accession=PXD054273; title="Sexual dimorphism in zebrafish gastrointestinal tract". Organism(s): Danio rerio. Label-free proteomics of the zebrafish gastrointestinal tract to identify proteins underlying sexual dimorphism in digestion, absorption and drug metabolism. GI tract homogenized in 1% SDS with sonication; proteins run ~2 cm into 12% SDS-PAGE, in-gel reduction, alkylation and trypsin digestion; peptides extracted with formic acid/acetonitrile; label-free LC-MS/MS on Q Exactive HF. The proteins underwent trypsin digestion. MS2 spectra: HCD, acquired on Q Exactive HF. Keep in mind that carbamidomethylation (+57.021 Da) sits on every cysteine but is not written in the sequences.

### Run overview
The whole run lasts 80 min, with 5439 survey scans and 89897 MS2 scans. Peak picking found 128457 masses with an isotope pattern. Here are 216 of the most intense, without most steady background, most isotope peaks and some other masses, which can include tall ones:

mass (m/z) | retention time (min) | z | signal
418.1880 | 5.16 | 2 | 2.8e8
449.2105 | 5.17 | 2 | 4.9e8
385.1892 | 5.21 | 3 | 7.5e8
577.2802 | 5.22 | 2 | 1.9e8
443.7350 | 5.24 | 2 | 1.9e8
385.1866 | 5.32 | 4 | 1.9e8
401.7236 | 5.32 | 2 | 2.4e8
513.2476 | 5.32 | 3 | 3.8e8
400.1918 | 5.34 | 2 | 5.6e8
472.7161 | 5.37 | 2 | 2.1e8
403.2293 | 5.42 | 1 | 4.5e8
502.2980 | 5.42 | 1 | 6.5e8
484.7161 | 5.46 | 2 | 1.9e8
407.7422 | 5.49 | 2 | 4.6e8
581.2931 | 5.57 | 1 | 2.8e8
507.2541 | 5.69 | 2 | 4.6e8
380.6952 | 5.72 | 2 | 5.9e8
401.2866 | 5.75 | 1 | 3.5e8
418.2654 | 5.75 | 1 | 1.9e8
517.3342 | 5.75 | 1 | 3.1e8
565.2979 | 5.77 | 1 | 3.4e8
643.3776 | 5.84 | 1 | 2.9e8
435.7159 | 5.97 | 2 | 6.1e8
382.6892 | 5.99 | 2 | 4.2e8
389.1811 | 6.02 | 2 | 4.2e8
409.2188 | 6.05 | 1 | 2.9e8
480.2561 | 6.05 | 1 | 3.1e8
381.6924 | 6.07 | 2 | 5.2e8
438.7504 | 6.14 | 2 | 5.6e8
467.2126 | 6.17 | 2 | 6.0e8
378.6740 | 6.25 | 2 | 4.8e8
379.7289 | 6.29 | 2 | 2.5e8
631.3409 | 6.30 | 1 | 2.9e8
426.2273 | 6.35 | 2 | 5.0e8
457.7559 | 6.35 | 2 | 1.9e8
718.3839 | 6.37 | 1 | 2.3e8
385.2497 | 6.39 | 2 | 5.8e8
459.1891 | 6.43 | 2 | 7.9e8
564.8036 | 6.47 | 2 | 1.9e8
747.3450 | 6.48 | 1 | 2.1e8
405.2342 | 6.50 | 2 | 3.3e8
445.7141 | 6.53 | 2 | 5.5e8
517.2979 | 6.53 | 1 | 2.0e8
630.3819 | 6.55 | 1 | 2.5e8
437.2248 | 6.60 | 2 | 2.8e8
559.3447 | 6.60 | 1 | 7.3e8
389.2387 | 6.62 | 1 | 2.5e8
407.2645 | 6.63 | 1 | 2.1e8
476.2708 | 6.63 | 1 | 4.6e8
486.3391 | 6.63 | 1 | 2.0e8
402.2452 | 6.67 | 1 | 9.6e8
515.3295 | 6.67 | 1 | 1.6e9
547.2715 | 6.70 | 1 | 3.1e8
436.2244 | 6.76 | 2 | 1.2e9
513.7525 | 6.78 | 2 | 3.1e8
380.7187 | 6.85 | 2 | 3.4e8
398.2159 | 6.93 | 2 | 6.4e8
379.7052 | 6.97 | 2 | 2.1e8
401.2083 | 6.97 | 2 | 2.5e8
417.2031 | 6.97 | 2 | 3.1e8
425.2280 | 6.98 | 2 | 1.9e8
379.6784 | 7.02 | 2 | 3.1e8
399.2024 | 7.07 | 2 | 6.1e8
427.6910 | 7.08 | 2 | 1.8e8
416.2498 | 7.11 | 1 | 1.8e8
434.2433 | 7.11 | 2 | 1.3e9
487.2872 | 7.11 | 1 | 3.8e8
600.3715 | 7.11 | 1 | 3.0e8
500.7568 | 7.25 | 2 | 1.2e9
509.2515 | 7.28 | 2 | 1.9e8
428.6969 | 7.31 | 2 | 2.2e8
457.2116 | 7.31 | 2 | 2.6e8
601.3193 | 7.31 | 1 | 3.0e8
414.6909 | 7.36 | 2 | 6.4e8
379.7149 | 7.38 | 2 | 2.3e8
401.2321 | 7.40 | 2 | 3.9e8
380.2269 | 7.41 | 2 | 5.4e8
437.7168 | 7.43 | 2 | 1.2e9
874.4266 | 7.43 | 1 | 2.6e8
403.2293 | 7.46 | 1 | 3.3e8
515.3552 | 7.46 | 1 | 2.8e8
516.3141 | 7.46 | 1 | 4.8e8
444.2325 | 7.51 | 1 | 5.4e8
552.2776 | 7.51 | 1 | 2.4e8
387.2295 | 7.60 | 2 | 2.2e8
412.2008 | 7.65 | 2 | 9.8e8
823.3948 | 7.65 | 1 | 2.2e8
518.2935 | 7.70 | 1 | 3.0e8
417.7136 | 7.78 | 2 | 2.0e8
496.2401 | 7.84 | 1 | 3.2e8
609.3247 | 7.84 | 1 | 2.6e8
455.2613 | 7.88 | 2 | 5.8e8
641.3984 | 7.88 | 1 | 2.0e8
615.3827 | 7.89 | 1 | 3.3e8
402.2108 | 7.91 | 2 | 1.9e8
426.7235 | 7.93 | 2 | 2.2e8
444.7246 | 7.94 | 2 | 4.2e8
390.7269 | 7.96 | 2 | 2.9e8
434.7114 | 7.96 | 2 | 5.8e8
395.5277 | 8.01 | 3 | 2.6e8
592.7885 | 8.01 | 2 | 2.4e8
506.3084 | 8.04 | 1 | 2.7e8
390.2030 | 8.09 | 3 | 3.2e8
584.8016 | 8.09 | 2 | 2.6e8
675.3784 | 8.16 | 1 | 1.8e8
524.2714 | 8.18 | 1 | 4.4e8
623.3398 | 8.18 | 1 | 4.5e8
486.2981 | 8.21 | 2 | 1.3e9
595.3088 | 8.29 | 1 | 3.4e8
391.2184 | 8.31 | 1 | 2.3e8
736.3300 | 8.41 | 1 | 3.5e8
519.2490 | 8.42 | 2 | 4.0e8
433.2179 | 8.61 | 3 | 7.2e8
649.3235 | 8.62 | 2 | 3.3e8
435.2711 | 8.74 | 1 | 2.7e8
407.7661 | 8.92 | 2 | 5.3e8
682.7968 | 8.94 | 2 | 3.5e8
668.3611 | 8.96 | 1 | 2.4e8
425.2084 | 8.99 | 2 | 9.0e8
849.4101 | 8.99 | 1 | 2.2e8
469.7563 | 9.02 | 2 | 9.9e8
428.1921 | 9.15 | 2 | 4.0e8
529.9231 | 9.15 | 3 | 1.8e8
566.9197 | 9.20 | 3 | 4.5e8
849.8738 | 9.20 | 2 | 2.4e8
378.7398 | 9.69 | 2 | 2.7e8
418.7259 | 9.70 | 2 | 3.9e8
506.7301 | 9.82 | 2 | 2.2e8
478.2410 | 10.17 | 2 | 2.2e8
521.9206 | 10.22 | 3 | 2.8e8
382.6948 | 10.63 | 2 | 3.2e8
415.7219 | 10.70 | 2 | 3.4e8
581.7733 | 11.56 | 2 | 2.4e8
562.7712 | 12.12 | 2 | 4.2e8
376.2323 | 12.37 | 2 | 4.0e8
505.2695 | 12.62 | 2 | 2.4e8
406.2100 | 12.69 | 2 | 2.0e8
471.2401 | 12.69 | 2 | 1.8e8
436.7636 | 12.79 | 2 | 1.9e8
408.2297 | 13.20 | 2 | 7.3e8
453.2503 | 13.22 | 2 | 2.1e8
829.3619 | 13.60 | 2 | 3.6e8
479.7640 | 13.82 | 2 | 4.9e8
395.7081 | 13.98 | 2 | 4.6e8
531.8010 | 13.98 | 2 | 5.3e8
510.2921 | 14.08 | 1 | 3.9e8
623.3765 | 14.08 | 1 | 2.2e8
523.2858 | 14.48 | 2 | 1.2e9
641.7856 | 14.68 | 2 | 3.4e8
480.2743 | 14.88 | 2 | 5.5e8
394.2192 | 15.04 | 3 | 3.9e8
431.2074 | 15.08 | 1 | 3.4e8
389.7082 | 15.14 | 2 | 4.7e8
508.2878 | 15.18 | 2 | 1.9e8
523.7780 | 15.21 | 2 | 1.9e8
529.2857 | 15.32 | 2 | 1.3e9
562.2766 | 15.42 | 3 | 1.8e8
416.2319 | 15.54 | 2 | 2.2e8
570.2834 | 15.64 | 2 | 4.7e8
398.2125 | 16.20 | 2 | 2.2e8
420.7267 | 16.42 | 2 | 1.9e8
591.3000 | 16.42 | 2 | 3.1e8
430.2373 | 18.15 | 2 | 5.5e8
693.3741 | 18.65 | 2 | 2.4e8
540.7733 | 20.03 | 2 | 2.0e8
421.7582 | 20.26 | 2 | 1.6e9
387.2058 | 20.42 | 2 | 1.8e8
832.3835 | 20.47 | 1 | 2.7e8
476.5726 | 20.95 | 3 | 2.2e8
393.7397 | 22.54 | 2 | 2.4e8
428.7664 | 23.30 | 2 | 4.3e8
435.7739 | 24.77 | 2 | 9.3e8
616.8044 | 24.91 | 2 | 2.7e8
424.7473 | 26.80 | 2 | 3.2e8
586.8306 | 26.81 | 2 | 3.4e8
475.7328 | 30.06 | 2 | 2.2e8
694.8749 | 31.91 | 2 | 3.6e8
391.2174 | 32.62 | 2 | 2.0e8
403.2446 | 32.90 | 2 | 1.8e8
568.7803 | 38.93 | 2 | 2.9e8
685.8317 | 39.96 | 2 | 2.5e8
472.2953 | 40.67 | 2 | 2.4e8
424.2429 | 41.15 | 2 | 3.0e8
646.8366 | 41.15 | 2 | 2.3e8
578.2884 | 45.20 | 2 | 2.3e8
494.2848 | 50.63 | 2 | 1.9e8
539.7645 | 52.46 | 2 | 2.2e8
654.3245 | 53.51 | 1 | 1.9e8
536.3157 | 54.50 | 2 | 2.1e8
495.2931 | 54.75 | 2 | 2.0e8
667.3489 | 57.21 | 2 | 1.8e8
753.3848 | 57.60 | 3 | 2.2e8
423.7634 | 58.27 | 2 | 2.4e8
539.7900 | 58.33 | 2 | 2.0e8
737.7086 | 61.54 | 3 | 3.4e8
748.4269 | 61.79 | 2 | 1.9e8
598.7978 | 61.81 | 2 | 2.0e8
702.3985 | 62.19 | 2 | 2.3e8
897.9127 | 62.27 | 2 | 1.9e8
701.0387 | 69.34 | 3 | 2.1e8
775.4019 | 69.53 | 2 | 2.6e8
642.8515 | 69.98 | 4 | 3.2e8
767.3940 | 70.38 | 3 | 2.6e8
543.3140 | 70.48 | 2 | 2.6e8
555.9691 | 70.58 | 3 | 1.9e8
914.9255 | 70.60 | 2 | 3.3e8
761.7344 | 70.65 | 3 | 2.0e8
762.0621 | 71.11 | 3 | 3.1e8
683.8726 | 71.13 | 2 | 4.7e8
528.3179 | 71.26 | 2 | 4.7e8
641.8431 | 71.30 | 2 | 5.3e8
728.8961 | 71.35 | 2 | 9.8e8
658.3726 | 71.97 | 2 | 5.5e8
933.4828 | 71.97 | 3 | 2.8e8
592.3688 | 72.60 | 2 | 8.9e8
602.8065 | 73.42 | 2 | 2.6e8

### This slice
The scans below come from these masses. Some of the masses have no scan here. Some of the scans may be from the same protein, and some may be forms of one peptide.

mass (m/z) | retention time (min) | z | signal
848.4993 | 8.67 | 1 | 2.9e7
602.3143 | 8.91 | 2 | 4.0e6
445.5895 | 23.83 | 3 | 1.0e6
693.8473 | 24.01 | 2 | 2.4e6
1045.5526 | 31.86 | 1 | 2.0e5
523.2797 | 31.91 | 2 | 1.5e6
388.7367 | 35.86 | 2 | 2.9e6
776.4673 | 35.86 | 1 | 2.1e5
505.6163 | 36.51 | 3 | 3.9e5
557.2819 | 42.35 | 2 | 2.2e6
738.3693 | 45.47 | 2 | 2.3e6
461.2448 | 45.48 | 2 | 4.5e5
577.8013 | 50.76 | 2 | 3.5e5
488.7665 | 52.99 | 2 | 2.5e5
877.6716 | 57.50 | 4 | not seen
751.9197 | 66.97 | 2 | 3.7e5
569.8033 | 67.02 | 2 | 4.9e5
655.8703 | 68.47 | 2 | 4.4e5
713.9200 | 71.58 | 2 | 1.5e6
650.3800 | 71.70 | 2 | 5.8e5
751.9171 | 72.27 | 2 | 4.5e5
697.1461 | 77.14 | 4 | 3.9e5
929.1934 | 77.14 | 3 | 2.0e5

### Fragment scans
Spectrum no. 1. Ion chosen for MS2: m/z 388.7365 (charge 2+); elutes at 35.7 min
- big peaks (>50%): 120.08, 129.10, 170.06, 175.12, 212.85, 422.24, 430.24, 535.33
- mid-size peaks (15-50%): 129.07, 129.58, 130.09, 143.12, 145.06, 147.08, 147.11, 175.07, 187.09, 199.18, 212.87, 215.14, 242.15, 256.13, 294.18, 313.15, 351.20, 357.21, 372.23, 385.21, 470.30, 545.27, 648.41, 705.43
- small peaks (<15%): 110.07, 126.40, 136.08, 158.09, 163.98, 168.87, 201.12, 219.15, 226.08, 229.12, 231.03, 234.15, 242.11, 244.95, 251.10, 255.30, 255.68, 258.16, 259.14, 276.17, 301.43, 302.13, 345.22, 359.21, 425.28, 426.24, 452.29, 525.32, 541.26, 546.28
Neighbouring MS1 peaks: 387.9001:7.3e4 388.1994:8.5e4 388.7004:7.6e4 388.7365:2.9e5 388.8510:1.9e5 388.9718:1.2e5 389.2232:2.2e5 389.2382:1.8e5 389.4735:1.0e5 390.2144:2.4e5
Hits:
- AGLIAGFK (confidence 0.99)
Source protein: Leucine-rich PPR motif-containing protein, mitochondrial (lrpprc, A0A8N1TT16)
Peak identities: y1 at 147.11, y2 at 294.18, y3 at 351.20, y4 at 422.24, y5 at 535.33, y6 at 648.41, y7 at 705.43, b2 at 129.07, b3 at 242.15, y1-H2O at 129.10, y1-NH3 at 130.09, y2-H2O at 276.17, immonium F at 120.08

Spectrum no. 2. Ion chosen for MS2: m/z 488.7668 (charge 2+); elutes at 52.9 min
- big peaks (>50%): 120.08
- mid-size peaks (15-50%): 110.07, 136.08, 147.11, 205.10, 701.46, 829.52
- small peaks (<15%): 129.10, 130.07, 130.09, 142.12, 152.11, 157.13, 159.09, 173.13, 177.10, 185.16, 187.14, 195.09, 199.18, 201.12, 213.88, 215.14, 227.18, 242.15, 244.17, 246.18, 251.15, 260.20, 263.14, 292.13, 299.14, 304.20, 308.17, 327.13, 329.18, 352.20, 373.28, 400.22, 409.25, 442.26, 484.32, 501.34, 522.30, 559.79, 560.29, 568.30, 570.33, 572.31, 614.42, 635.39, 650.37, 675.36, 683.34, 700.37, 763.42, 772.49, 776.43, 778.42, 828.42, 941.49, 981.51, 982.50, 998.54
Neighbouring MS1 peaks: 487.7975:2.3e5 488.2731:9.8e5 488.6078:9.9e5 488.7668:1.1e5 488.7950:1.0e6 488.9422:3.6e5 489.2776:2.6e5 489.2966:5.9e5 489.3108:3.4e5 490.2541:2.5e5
Hits: none found
Some peaks fit a peptide that may have been co-isolated: LTLHGLQQYYVK (3+), giving y1 at 147.11, b2 at 215.14, y2 at 246.18, b5 at 522.30, y4 at 572.31, b6 at 635.39, y5 at 700.37, y6 at 828.42, y8 at 998.54

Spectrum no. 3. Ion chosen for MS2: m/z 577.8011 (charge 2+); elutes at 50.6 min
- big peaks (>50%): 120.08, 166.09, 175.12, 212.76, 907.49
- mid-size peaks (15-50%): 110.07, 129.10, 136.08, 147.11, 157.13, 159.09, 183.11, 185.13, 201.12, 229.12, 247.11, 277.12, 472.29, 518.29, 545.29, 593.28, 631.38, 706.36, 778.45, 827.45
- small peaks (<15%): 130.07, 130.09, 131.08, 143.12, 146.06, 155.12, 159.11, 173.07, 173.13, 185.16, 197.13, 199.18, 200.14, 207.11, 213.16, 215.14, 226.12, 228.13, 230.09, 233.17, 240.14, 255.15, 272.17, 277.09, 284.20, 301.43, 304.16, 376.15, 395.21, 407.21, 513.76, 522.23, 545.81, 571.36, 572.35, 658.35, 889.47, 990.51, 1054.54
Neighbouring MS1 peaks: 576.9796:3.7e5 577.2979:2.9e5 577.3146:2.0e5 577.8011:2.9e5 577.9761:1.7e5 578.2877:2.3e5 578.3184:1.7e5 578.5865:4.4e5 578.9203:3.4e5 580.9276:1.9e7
Hits:
- VM[Oxidation]EFLTLER via the M+1 peak (confidence 0.99)
Source protein: Leucine-rich PPR motif-containing protein, mitochondrial (lrpprc, A0A8N1TT16)
Peak identities: y1 at 175.12, y2 at 304.16, y4 at 518.29, y5 at 631.38, y6 at 778.45, y7 at 907.49, y8 at 1054.54, b2 at 247.11, b3 at 376.15, y7-H2O at 889.47, b2-CH4SO at 183.11, immonium F at 120.08

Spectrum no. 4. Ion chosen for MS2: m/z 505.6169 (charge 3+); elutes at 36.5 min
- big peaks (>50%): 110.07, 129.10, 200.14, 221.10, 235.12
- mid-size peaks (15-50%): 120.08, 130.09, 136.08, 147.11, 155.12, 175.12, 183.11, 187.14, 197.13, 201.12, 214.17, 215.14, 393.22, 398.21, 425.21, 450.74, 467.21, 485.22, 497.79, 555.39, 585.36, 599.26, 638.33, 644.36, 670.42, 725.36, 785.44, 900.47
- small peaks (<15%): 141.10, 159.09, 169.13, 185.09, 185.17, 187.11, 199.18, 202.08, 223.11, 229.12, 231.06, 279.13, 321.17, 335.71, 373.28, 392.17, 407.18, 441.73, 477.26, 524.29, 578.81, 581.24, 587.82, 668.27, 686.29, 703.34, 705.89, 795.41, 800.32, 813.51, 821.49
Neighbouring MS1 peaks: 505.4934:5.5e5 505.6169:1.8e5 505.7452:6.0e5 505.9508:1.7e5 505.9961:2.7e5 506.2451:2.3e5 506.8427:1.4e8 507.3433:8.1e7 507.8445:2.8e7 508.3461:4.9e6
Hits:
- NILESHHVPELVK (confidence 0.90)
Source protein: Leucine-rich PPR motif-containing protein, mitochondrial (lrpprc, A0A8N1TT16)
Peak identities: y1 at 147.11, y5 at 585.36, y7 at 821.49, y10²⁺ at 587.82, y11²⁺ at 644.36, y1-H2O at 129.10, y1-NH3 at 130.09, y10-H2O²⁺ at 578.81, a2 at 200.14, immonium H at 110.07

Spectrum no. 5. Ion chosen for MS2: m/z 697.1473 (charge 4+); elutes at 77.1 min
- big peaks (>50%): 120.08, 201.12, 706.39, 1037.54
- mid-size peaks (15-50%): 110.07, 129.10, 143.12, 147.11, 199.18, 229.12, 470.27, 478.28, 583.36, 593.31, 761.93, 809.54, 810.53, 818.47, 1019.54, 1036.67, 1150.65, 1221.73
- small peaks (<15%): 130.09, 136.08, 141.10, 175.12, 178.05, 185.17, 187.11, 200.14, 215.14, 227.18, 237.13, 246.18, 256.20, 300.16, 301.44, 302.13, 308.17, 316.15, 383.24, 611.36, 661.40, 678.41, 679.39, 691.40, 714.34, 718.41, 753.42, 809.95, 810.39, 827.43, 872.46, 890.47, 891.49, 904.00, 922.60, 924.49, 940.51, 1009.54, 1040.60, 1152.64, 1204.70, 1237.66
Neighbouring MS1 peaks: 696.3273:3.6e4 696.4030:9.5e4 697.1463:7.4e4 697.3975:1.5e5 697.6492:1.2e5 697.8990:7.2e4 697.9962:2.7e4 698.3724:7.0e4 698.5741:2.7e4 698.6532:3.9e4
Hits:
- DIAVGHIPSFILSDVANNLLIISHVK (confidence 0.99)
Source protein: Leucine-rich PPR motif-containing protein, mitochondrial (lrpprc, A0A8N1TT16)
Peak identities: y1 at 147.11, y2 at 246.18, y3 at 383.24, y4 at 470.27, y5 at 583.36, y7 at 809.54, y8 at 922.60, y9 at 1036.67, y11 at 1221.73, y11²⁺ at 611.36, y13²⁺ at 718.41, y14²⁺ at 761.93, y15²⁺ at 818.47, y19²⁺ at 1040.60, b2 at 229.12, b3 at 300.16, b6 at 593.31, b7 at 706.39, b9 at 890.47, b10 at 1037.54, y1-H2O at 129.10, y1-NH3 at 130.09, y11-NH3 at 1204.70, y14-NH3²⁺ at 753.42, y15-NH3²⁺ at 809.95, b9-H2O at 872.46, b10-H2O at 1019.54, a2 at 201.12, a10 at 1009.54, int. IL-CO at 199.18, int. IL at 227.18, int. HV at 237.13, int. SDV at 302.13, int. GHI at 308.17, int. LSD at 316.15, immonium H at 110.07, immonium F at 120.08

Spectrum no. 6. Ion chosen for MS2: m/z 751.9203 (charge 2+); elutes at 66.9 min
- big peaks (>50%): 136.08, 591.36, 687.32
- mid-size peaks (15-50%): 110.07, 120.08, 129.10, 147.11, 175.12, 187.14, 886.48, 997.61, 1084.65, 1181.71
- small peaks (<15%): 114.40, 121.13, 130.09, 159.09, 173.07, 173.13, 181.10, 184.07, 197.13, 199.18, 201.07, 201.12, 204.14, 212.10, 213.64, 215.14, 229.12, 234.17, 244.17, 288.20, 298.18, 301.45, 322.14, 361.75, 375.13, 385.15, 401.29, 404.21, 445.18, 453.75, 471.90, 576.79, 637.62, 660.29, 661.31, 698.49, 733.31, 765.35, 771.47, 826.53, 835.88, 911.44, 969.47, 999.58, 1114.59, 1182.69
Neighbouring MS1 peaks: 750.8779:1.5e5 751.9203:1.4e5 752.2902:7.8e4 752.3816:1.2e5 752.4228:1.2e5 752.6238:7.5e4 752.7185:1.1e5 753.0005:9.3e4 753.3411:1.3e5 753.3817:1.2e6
Hits:
- TGYPSGNQALLLLR (confidence 0.99)
Source protein: Leucine-rich PPR motif-containing protein, mitochondrial (lrpprc, A0A8N1TT16)
Peak identities: y1 at 175.12, y2 at 288.20, y3 at 401.29, y6 at 698.49, y9 at 997.61, y10 at 1084.65, y11 at 1181.71, y11²⁺ at 591.36, b3 at 322.14, immonium Y at 136.08

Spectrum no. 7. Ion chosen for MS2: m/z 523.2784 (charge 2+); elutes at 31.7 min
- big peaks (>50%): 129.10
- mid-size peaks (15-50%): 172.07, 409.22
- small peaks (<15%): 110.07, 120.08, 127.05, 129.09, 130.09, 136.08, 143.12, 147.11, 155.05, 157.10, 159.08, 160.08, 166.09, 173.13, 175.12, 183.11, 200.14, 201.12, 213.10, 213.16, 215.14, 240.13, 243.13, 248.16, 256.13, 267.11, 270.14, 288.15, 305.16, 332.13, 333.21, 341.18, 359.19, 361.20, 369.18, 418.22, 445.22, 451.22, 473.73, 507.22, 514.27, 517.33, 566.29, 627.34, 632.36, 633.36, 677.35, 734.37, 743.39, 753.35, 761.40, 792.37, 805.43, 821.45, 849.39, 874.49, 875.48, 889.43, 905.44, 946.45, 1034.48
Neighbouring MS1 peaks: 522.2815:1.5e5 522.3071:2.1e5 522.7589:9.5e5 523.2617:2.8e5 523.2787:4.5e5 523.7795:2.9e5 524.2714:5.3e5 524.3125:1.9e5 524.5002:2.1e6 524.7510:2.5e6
Hits:
- GNIEDAISVK (confidence 0.99)
Source protein: Leucine-rich PPR motif-containing protein, mitochondrial (lrpprc, A0A8N1TT16)
Peak identities: y1 at 147.11, y3 at 333.21, y5 at 517.33, y6 at 632.36, y7 at 761.40, y8 at 874.49, b2 at 172.07, y1-H2O at 129.10, y1-NH3 at 130.09, y7-H2O at 743.39, b2-NH3 at 155.05

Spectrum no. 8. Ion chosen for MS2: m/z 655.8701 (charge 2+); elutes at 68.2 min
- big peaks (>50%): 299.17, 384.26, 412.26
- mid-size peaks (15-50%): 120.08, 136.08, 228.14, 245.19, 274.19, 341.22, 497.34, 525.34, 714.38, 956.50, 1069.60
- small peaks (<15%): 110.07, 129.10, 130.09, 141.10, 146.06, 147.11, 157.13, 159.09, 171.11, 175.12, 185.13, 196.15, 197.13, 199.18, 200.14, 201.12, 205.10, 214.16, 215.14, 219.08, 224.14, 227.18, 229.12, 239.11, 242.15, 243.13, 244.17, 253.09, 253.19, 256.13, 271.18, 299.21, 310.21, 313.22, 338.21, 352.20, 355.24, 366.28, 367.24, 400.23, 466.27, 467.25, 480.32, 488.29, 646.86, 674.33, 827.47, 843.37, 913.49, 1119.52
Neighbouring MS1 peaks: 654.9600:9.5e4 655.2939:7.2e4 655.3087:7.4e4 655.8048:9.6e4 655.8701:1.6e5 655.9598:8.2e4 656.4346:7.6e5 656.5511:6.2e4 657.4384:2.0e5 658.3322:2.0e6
Hits:
- QLLEIPEVDVR (confidence 0.99)
Source protein: Phosphopantothenoylcysteine decarboxylase isoform X1 (ppcdc, A0AC58HSX1)
Peak identities: y1 at 175.12, y2 at 274.19, y4 at 488.29, y6 at 714.38, y7 at 827.47, y8 at 956.50, y9 at 1069.60, b2 at 242.15, b3 at 355.24, b2-H2O at 224.14, b3-NH3 at 338.21, b4-H2O at 466.27, b4-NH3 at 467.25, a2 at 214.16, prec-H2O²⁺ at 646.86

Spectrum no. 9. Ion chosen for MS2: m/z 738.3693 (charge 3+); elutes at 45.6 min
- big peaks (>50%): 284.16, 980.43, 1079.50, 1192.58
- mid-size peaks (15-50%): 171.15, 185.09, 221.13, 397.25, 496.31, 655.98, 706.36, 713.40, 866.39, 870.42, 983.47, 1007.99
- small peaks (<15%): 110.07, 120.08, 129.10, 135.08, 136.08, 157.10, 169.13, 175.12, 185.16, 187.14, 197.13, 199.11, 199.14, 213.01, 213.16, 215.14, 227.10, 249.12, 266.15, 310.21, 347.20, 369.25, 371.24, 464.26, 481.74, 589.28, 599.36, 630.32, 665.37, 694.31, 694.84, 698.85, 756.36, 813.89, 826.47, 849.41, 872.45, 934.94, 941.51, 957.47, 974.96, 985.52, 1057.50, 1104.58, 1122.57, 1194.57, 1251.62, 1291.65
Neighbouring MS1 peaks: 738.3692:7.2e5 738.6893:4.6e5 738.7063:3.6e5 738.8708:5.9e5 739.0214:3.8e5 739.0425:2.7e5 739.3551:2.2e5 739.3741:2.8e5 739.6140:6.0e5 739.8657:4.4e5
Hits:
- VVTTDHATHFYDINEVPVR (confidence 0.99)
Source protein: Phosphopantothenoylcysteine decarboxylase isoform X1 (ppcdc, A0AC58HSX1)
Peak identities: y1 at 175.12, y3 at 371.24, y5 at 599.36, y6 at 713.40, y7 at 826.47, y8 at 941.51, y9 at 1104.58, y10 at 1251.62, y14²⁺ at 849.41, y16²⁺ at 957.47, y17²⁺ at 1007.99, y18²⁺ at 1057.50, b2 at 199.14, b9²⁺ at 481.74, b12²⁺ at 694.31, b7-H2O at 706.36, a2 at 171.15, immonium H at 110.07, immonium F at 120.08, immonium Y at 136.08
Another precursor seems to contribute: SPVIVNCPFDATR (2+), giving b2 at 185.09, b3 at 284.16, y3 at 347.20, b4 at 397.25, b5 at 496.31, y7 at 866.39, y8 at 980.43, y9 at 1079.50, y10 at 1192.58, y11 at 1291.65

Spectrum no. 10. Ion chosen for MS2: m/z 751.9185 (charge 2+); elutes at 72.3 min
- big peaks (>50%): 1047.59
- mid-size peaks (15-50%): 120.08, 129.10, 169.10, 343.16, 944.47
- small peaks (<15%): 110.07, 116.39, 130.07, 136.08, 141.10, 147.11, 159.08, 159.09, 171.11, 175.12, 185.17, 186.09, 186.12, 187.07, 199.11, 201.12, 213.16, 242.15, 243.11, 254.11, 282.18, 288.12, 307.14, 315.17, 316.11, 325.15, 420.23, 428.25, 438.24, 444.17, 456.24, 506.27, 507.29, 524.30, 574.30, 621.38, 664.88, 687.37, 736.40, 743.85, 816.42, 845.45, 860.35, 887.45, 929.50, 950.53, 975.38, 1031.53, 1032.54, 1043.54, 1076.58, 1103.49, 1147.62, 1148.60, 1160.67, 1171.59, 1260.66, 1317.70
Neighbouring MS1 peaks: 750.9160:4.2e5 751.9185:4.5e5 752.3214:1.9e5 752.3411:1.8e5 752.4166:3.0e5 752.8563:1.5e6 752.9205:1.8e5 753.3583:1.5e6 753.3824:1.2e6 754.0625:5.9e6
Hits:
- SSPALPTIDLSVFR (confidence 0.90)
Source protein: Leucine-rich PPR motif-containing protein, mitochondrial (lrpprc, A0A8N1TT16)
Peak identities: y1 at 175.12, y5 at 621.38, y6 at 736.40, y8 at 950.53, y9 at 1047.59, y9²⁺ at 524.30, y10 at 1160.67, y12²⁺ at 664.88, b4 at 343.16, b5 at 456.24, b3-H2O at 254.11, b4-H2O at 325.15, b5-H2O at 438.24, a4 at 315.17, a5 at 428.25, int. PAL at 282.18, immonium F at 120.08

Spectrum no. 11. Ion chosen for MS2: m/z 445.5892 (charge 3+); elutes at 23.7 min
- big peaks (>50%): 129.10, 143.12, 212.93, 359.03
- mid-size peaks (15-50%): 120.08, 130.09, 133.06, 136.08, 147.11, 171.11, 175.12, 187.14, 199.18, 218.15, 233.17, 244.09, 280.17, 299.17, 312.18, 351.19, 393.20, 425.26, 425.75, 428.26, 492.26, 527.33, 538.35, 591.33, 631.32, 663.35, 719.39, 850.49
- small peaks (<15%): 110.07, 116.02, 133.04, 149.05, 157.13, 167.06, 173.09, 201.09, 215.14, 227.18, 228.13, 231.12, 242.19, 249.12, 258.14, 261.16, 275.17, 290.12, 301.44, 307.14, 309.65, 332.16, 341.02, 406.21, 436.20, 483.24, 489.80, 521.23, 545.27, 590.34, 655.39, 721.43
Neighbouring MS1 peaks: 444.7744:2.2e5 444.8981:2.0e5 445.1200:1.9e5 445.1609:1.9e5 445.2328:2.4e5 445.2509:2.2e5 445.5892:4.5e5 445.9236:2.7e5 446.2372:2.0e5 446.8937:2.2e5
Hits:
- DQLKPSQLLHR (confidence 0.90)
Source protein: Dysferlin isoform X1 (dysf, A0A8M9QH25)
Peak identities: y1 at 175.12, y2 at 312.18, y3 at 425.26, y4 at 538.35, y7 at 850.49, y7²⁺ at 425.75, y8²⁺ at 489.80, b2 at 244.09, y4-NH3²⁺ at 261.16, immonium H at 110.07
Another precursor seems to contribute: GLQVLM[Oxidation]GR (2+), giving b2 at 171.11, b3 at 299.17, y4 at 492.26, y5 at 591.33, y6 at 719.39

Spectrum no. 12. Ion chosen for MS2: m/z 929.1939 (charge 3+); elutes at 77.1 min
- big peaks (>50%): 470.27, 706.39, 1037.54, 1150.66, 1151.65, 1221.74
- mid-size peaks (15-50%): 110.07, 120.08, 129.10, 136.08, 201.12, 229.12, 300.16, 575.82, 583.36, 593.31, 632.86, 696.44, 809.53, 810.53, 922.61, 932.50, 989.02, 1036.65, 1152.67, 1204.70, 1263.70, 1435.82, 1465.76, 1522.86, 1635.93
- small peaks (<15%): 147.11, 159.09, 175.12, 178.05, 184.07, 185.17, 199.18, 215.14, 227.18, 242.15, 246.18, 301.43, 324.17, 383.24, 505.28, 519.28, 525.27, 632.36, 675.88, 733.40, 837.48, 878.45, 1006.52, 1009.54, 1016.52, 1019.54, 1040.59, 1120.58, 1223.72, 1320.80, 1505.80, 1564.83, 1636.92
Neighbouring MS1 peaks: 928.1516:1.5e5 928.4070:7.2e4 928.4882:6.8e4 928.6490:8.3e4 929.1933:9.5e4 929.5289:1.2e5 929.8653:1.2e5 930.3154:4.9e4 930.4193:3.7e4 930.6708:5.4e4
Same neutral mass as scan 5, at another charge and at about the same time. Shared peaks include that scan's y3, y4, y5, y7, y8, y9, y11 and y19²⁺.
Hits:
- DIAVGHIPSFILSDVANNLLIISHVK (confidence 0.99)
Source protein: Leucine-rich PPR motif-containing protein, mitochondrial (lrpprc, A0A8N1TT16)
Peak identities: y1 at 147.11, y2 at 246.18, y3 at 383.24, y4 at 470.27, y5 at 583.36, y6 at 696.44, y7 at 809.53, y8 at 922.61, y9 at 1036.65, y11 at 1221.74, y12 at 1320.80, y13 at 1435.82, y14 at 1522.86, y15 at 1635.93, y19²⁺ at 1040.59, b2 at 229.12, b3 at 300.16, b6 at 593.31, b7 at 706.39, b10 at 1037.54, b10²⁺ at 519.28, b11²⁺ at 575.82, b12 at 1263.70, b12²⁺ at 632.36, b13²⁺ at 675.88, b14 at 1465.76, b14²⁺ at 733.40, b15 at 1564.83, b18²⁺ at 932.50, b19²⁺ at 989.02, y1-H2O at 129.10, y11-NH3 at 1204.70, y14-NH3 at 1505.80, b10-H2O at 1019.54, a2 at 201.12, a10 at 1009.54, int. IL-CO at 199.18, int. IL at 227.18, int. SHV at 324.17, immonium H at 110.07, immonium F at 120.08, b12²⁺ isotope at 632.86

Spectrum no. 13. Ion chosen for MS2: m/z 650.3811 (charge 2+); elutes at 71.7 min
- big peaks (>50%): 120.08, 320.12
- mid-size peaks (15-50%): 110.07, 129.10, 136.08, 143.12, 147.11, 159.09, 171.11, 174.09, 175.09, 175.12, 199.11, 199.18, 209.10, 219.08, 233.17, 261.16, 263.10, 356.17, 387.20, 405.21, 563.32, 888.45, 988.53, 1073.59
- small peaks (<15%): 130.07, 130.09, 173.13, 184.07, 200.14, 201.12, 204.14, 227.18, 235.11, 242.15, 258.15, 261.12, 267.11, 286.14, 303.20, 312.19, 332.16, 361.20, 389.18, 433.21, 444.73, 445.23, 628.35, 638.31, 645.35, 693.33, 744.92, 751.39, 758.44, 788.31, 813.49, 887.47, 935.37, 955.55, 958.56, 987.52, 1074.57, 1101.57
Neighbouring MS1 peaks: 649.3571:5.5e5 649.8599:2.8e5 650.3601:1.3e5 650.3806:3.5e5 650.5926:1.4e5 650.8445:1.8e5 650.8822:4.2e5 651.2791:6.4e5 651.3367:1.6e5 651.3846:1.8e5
Hits:
- LLDSLIQELQK (confidence 0.90)
Source protein: Signal transducer and activator of transcription 5A isoform X1 (stat5a, A0AC58IGS6)
Peak identities: y1 at 147.11, y6 at 758.44, y8 at 958.56, y9 at 1073.59, b2 at 227.18, y1-H2O at 129.10, y1-NH3 at 130.09, y2-NH3 at 258.15, a2 at 199.18

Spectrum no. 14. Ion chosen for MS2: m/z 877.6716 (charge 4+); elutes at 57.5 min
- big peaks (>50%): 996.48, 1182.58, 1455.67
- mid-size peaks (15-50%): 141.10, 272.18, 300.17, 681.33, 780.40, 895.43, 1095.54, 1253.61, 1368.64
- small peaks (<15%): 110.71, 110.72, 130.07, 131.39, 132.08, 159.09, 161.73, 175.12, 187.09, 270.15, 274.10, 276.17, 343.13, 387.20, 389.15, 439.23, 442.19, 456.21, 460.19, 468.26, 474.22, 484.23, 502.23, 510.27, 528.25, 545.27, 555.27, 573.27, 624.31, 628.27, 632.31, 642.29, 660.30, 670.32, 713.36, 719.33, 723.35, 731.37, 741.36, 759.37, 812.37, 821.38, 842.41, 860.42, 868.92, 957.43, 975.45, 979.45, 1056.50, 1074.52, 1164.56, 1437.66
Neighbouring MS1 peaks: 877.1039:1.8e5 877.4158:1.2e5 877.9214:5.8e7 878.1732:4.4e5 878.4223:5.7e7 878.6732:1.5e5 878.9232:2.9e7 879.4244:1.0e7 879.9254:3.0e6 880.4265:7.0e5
Hits: no reliable match
Some peaks fit a peptide that may have been co-isolated: LWSDASVTDVGNAYTR (2+), giving y1 at 175.12, y2 at 276.17, b2 at 300.17, y3 at 439.23, b4 at 502.23, y4 at 510.27, b5 at 573.27, y5 at 624.31, b6 at 660.30, y6 at 681.33, b7 at 759.37, y7 at 780.40, b8 at 860.42, y8 at 895.43, b9 at 975.45, y9 at 996.48, b10 at 1074.52, y10 at 1095.54, y11 at 1182.58, y12 at 1253.61, y13 at 1368.64, y14 at 1455.67

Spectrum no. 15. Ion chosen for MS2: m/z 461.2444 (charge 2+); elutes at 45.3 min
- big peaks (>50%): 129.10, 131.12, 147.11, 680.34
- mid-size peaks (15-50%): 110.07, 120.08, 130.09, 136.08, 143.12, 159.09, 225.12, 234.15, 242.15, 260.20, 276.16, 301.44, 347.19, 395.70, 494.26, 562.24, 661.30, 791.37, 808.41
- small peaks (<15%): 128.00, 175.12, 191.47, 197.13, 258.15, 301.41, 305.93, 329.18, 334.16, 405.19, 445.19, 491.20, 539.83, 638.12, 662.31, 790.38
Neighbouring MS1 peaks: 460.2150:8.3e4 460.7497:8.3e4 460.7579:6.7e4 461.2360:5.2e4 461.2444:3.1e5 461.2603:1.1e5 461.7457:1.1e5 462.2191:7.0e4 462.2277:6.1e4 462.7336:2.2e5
Hits:
- LQWFAEK (confidence 0.99)
Source protein: Leucine-rich PPR motif-containing protein, mitochondrial (lrpprc, A0A8N1TT16)
Peak identities: y1 at 147.11, y2 at 276.16, y3 at 347.19, y4 at 494.26, y5 at 680.34, y6 at 808.41, b2 at 242.15, y1-H2O at 129.10, y1-NH3 at 130.09, y2-H2O at 258.15, y3-H2O at 329.18, y6-H2O at 790.38, y6-NH3 at 791.37, y6-H2O²⁺ at 395.70, b2-NH3 at 225.12, int. WF at 334.16, int. WFA at 405.19, immonium F at 120.08, immonium W at 159.09

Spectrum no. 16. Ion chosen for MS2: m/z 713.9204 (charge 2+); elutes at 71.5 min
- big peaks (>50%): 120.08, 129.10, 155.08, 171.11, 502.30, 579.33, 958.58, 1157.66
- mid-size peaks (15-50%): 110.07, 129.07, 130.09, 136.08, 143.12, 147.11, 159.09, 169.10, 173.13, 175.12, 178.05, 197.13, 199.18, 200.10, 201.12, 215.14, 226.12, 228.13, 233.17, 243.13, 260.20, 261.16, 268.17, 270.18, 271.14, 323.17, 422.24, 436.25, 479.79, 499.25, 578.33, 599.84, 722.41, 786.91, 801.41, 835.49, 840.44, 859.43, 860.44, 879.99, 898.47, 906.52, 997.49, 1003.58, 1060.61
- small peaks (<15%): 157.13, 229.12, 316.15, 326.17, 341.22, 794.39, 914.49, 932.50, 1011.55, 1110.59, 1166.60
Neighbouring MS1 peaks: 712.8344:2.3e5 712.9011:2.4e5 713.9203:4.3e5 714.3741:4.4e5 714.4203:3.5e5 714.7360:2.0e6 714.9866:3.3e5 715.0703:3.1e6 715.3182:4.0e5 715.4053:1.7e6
Hits:
- GIVPGPAIYDAIIK (confidence 0.99)
Source protein: Leucine-rich PPR motif-containing protein, mitochondrial (lrpprc, A0A8N1TT16)
Peak identities: y1 at 147.11, y2 at 260.20, y6 at 722.41, y7 at 835.49, y8 at 906.52, y9 at 1003.58, y9²⁺ at 502.30, y10 at 1060.61, y11 at 1157.66, y11²⁺ at 579.33, b2 at 171.11, b3 at 270.18, y1-H2O at 129.10, y1-NH3 at 130.09, a2 at 143.12, int. GPA at 226.12, int. PGPA at 323.17, int. PGPAI at 436.25, immonium Y at 136.08

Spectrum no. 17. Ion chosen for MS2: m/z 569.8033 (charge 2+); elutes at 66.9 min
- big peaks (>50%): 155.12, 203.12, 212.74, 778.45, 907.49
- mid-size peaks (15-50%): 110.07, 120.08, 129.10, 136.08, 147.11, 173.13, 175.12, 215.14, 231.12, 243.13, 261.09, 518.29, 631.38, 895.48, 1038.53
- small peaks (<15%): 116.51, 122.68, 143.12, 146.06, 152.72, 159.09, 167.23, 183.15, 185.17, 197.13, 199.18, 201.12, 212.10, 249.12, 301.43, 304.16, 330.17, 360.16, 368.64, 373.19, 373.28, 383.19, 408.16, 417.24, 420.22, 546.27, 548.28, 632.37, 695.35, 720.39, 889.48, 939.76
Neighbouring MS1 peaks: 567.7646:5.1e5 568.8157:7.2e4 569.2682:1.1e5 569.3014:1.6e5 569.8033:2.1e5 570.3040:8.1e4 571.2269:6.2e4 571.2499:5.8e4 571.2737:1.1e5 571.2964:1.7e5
Hits:
- VMEFLTLER via the M+1 peak (confidence 0.99)
Source protein: Leucine-rich PPR motif-containing protein, mitochondrial (lrpprc, A0A8N1TT16)
Peak identities: y1 at 175.12, y2 at 304.16, y3 at 417.24, y4 at 518.29, y5 at 631.38, y6 at 778.45, y7 at 907.49, y8 at 1038.53, b2 at 231.12, b3 at 360.16, y7-H2O at 889.48, a2 at 203.12, int. LT-H2O at 197.13, int. LT at 215.14, int. LE at 243.13, int. ME at 261.09, immonium F at 120.08

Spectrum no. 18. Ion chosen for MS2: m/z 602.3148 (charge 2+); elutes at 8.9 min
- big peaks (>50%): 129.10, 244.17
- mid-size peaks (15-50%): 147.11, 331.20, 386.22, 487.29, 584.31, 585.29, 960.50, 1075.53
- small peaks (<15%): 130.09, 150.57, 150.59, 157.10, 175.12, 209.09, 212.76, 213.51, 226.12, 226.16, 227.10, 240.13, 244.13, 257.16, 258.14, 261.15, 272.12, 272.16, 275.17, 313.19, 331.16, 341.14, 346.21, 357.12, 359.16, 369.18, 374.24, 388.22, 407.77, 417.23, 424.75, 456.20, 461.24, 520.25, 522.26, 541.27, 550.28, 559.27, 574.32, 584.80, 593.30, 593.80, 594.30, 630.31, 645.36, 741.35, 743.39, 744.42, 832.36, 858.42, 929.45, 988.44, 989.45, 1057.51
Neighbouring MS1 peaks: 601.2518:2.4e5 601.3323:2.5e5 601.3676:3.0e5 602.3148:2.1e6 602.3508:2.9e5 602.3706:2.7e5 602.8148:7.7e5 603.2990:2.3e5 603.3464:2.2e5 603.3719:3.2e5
Hits:
- KDSEVALDAQK (confidence 0.99)
Source protein: Leucine-rich PPR motif-containing protein, mitochondrial (lrpprc, A0A8N1TT16)
Peak identities: y1 at 147.11, y2 at 275.17, y3 at 346.21, y4 at 461.24, y5 at 574.32, y6 at 645.36, y7 at 744.42, y9 at 960.50, y10 at 1075.53, b2 at 244.13, b3 at 331.16, b5 at 559.27, b6 at 630.31, b7 at 743.39, b8 at 858.42, b9 at 929.45, b10 at 1057.51, y1-H2O at 129.10, y1-NH3 at 130.09, y2-H2O at 257.16, y2-NH3 at 258.14, b2-H2O at 226.12, b2-NH3 at 227.10, b5-H2O at 541.27, b10-H2O²⁺ at 520.25, prec-H2O²⁺ at 593.30, prec-NH3²⁺ at 593.80

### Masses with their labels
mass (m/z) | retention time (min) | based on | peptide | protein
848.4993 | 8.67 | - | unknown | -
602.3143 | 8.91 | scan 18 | KDSEVALDAQK | lrpprc
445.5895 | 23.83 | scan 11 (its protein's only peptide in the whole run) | DQLKPSQLLHR | dysf (rests on one peptide)
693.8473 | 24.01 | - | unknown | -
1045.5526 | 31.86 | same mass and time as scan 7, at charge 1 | GNIEDAISVK | lrpprc
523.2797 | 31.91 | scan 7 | GNIEDAISVK | lrpprc
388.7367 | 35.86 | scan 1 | AGLIAGFK | lrpprc
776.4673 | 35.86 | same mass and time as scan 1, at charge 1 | AGLIAGFK | lrpprc
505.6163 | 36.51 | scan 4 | NILESHHVPELVK | lrpprc
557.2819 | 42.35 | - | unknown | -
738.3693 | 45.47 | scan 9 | VVTTDHATHFYDINEVPVR | ppcdc
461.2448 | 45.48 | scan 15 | LQWFAEK | lrpprc
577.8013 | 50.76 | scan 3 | VM[Oxidation]EFLTLER via the M+1 peak | lrpprc
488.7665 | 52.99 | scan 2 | unknown | -
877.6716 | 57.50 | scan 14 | unknown | -
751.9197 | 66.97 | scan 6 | TGYPSGNQALLLLR | lrpprc
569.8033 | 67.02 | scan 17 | VMEFLTLER via the M+1 peak | lrpprc
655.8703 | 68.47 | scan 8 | QLLEIPEVDVR | ppcdc
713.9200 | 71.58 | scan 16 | GIVPGPAIYDAIIK | lrpprc
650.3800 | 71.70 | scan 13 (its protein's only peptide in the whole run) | LLDSLIQELQK | stat5a (rests on one peptide)
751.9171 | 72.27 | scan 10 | SSPALPTIDLSVFR | lrpprc
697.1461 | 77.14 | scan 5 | DIAVGHIPSFILSDVANNLLIISHVK | lrpprc
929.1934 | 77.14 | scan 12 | DIAVGHIPSFILSDVANNLLIISHVK | lrpprc

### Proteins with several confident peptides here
- Scans 1, 3, 4, 5, 6, 7, 10, 12, 15, 16, 17 and 18: 10 peptides of Leucine-rich PPR motif-containing protein, mitochondrial (lrpprc, A0A8N1TT16). These scans cover residues 134-147, 551-572, 651-663, 767-777, 904-912, 950-956, 1103-1116 and 1122-1157 of its 1436 residues.
- Scans 8 and 9: 2 peptides of Phosphopantothenoylcysteine decarboxylase isoform X1 (ppcdc, A0AC58HSX1). These scans cover residues 70-99 of its 231 residues.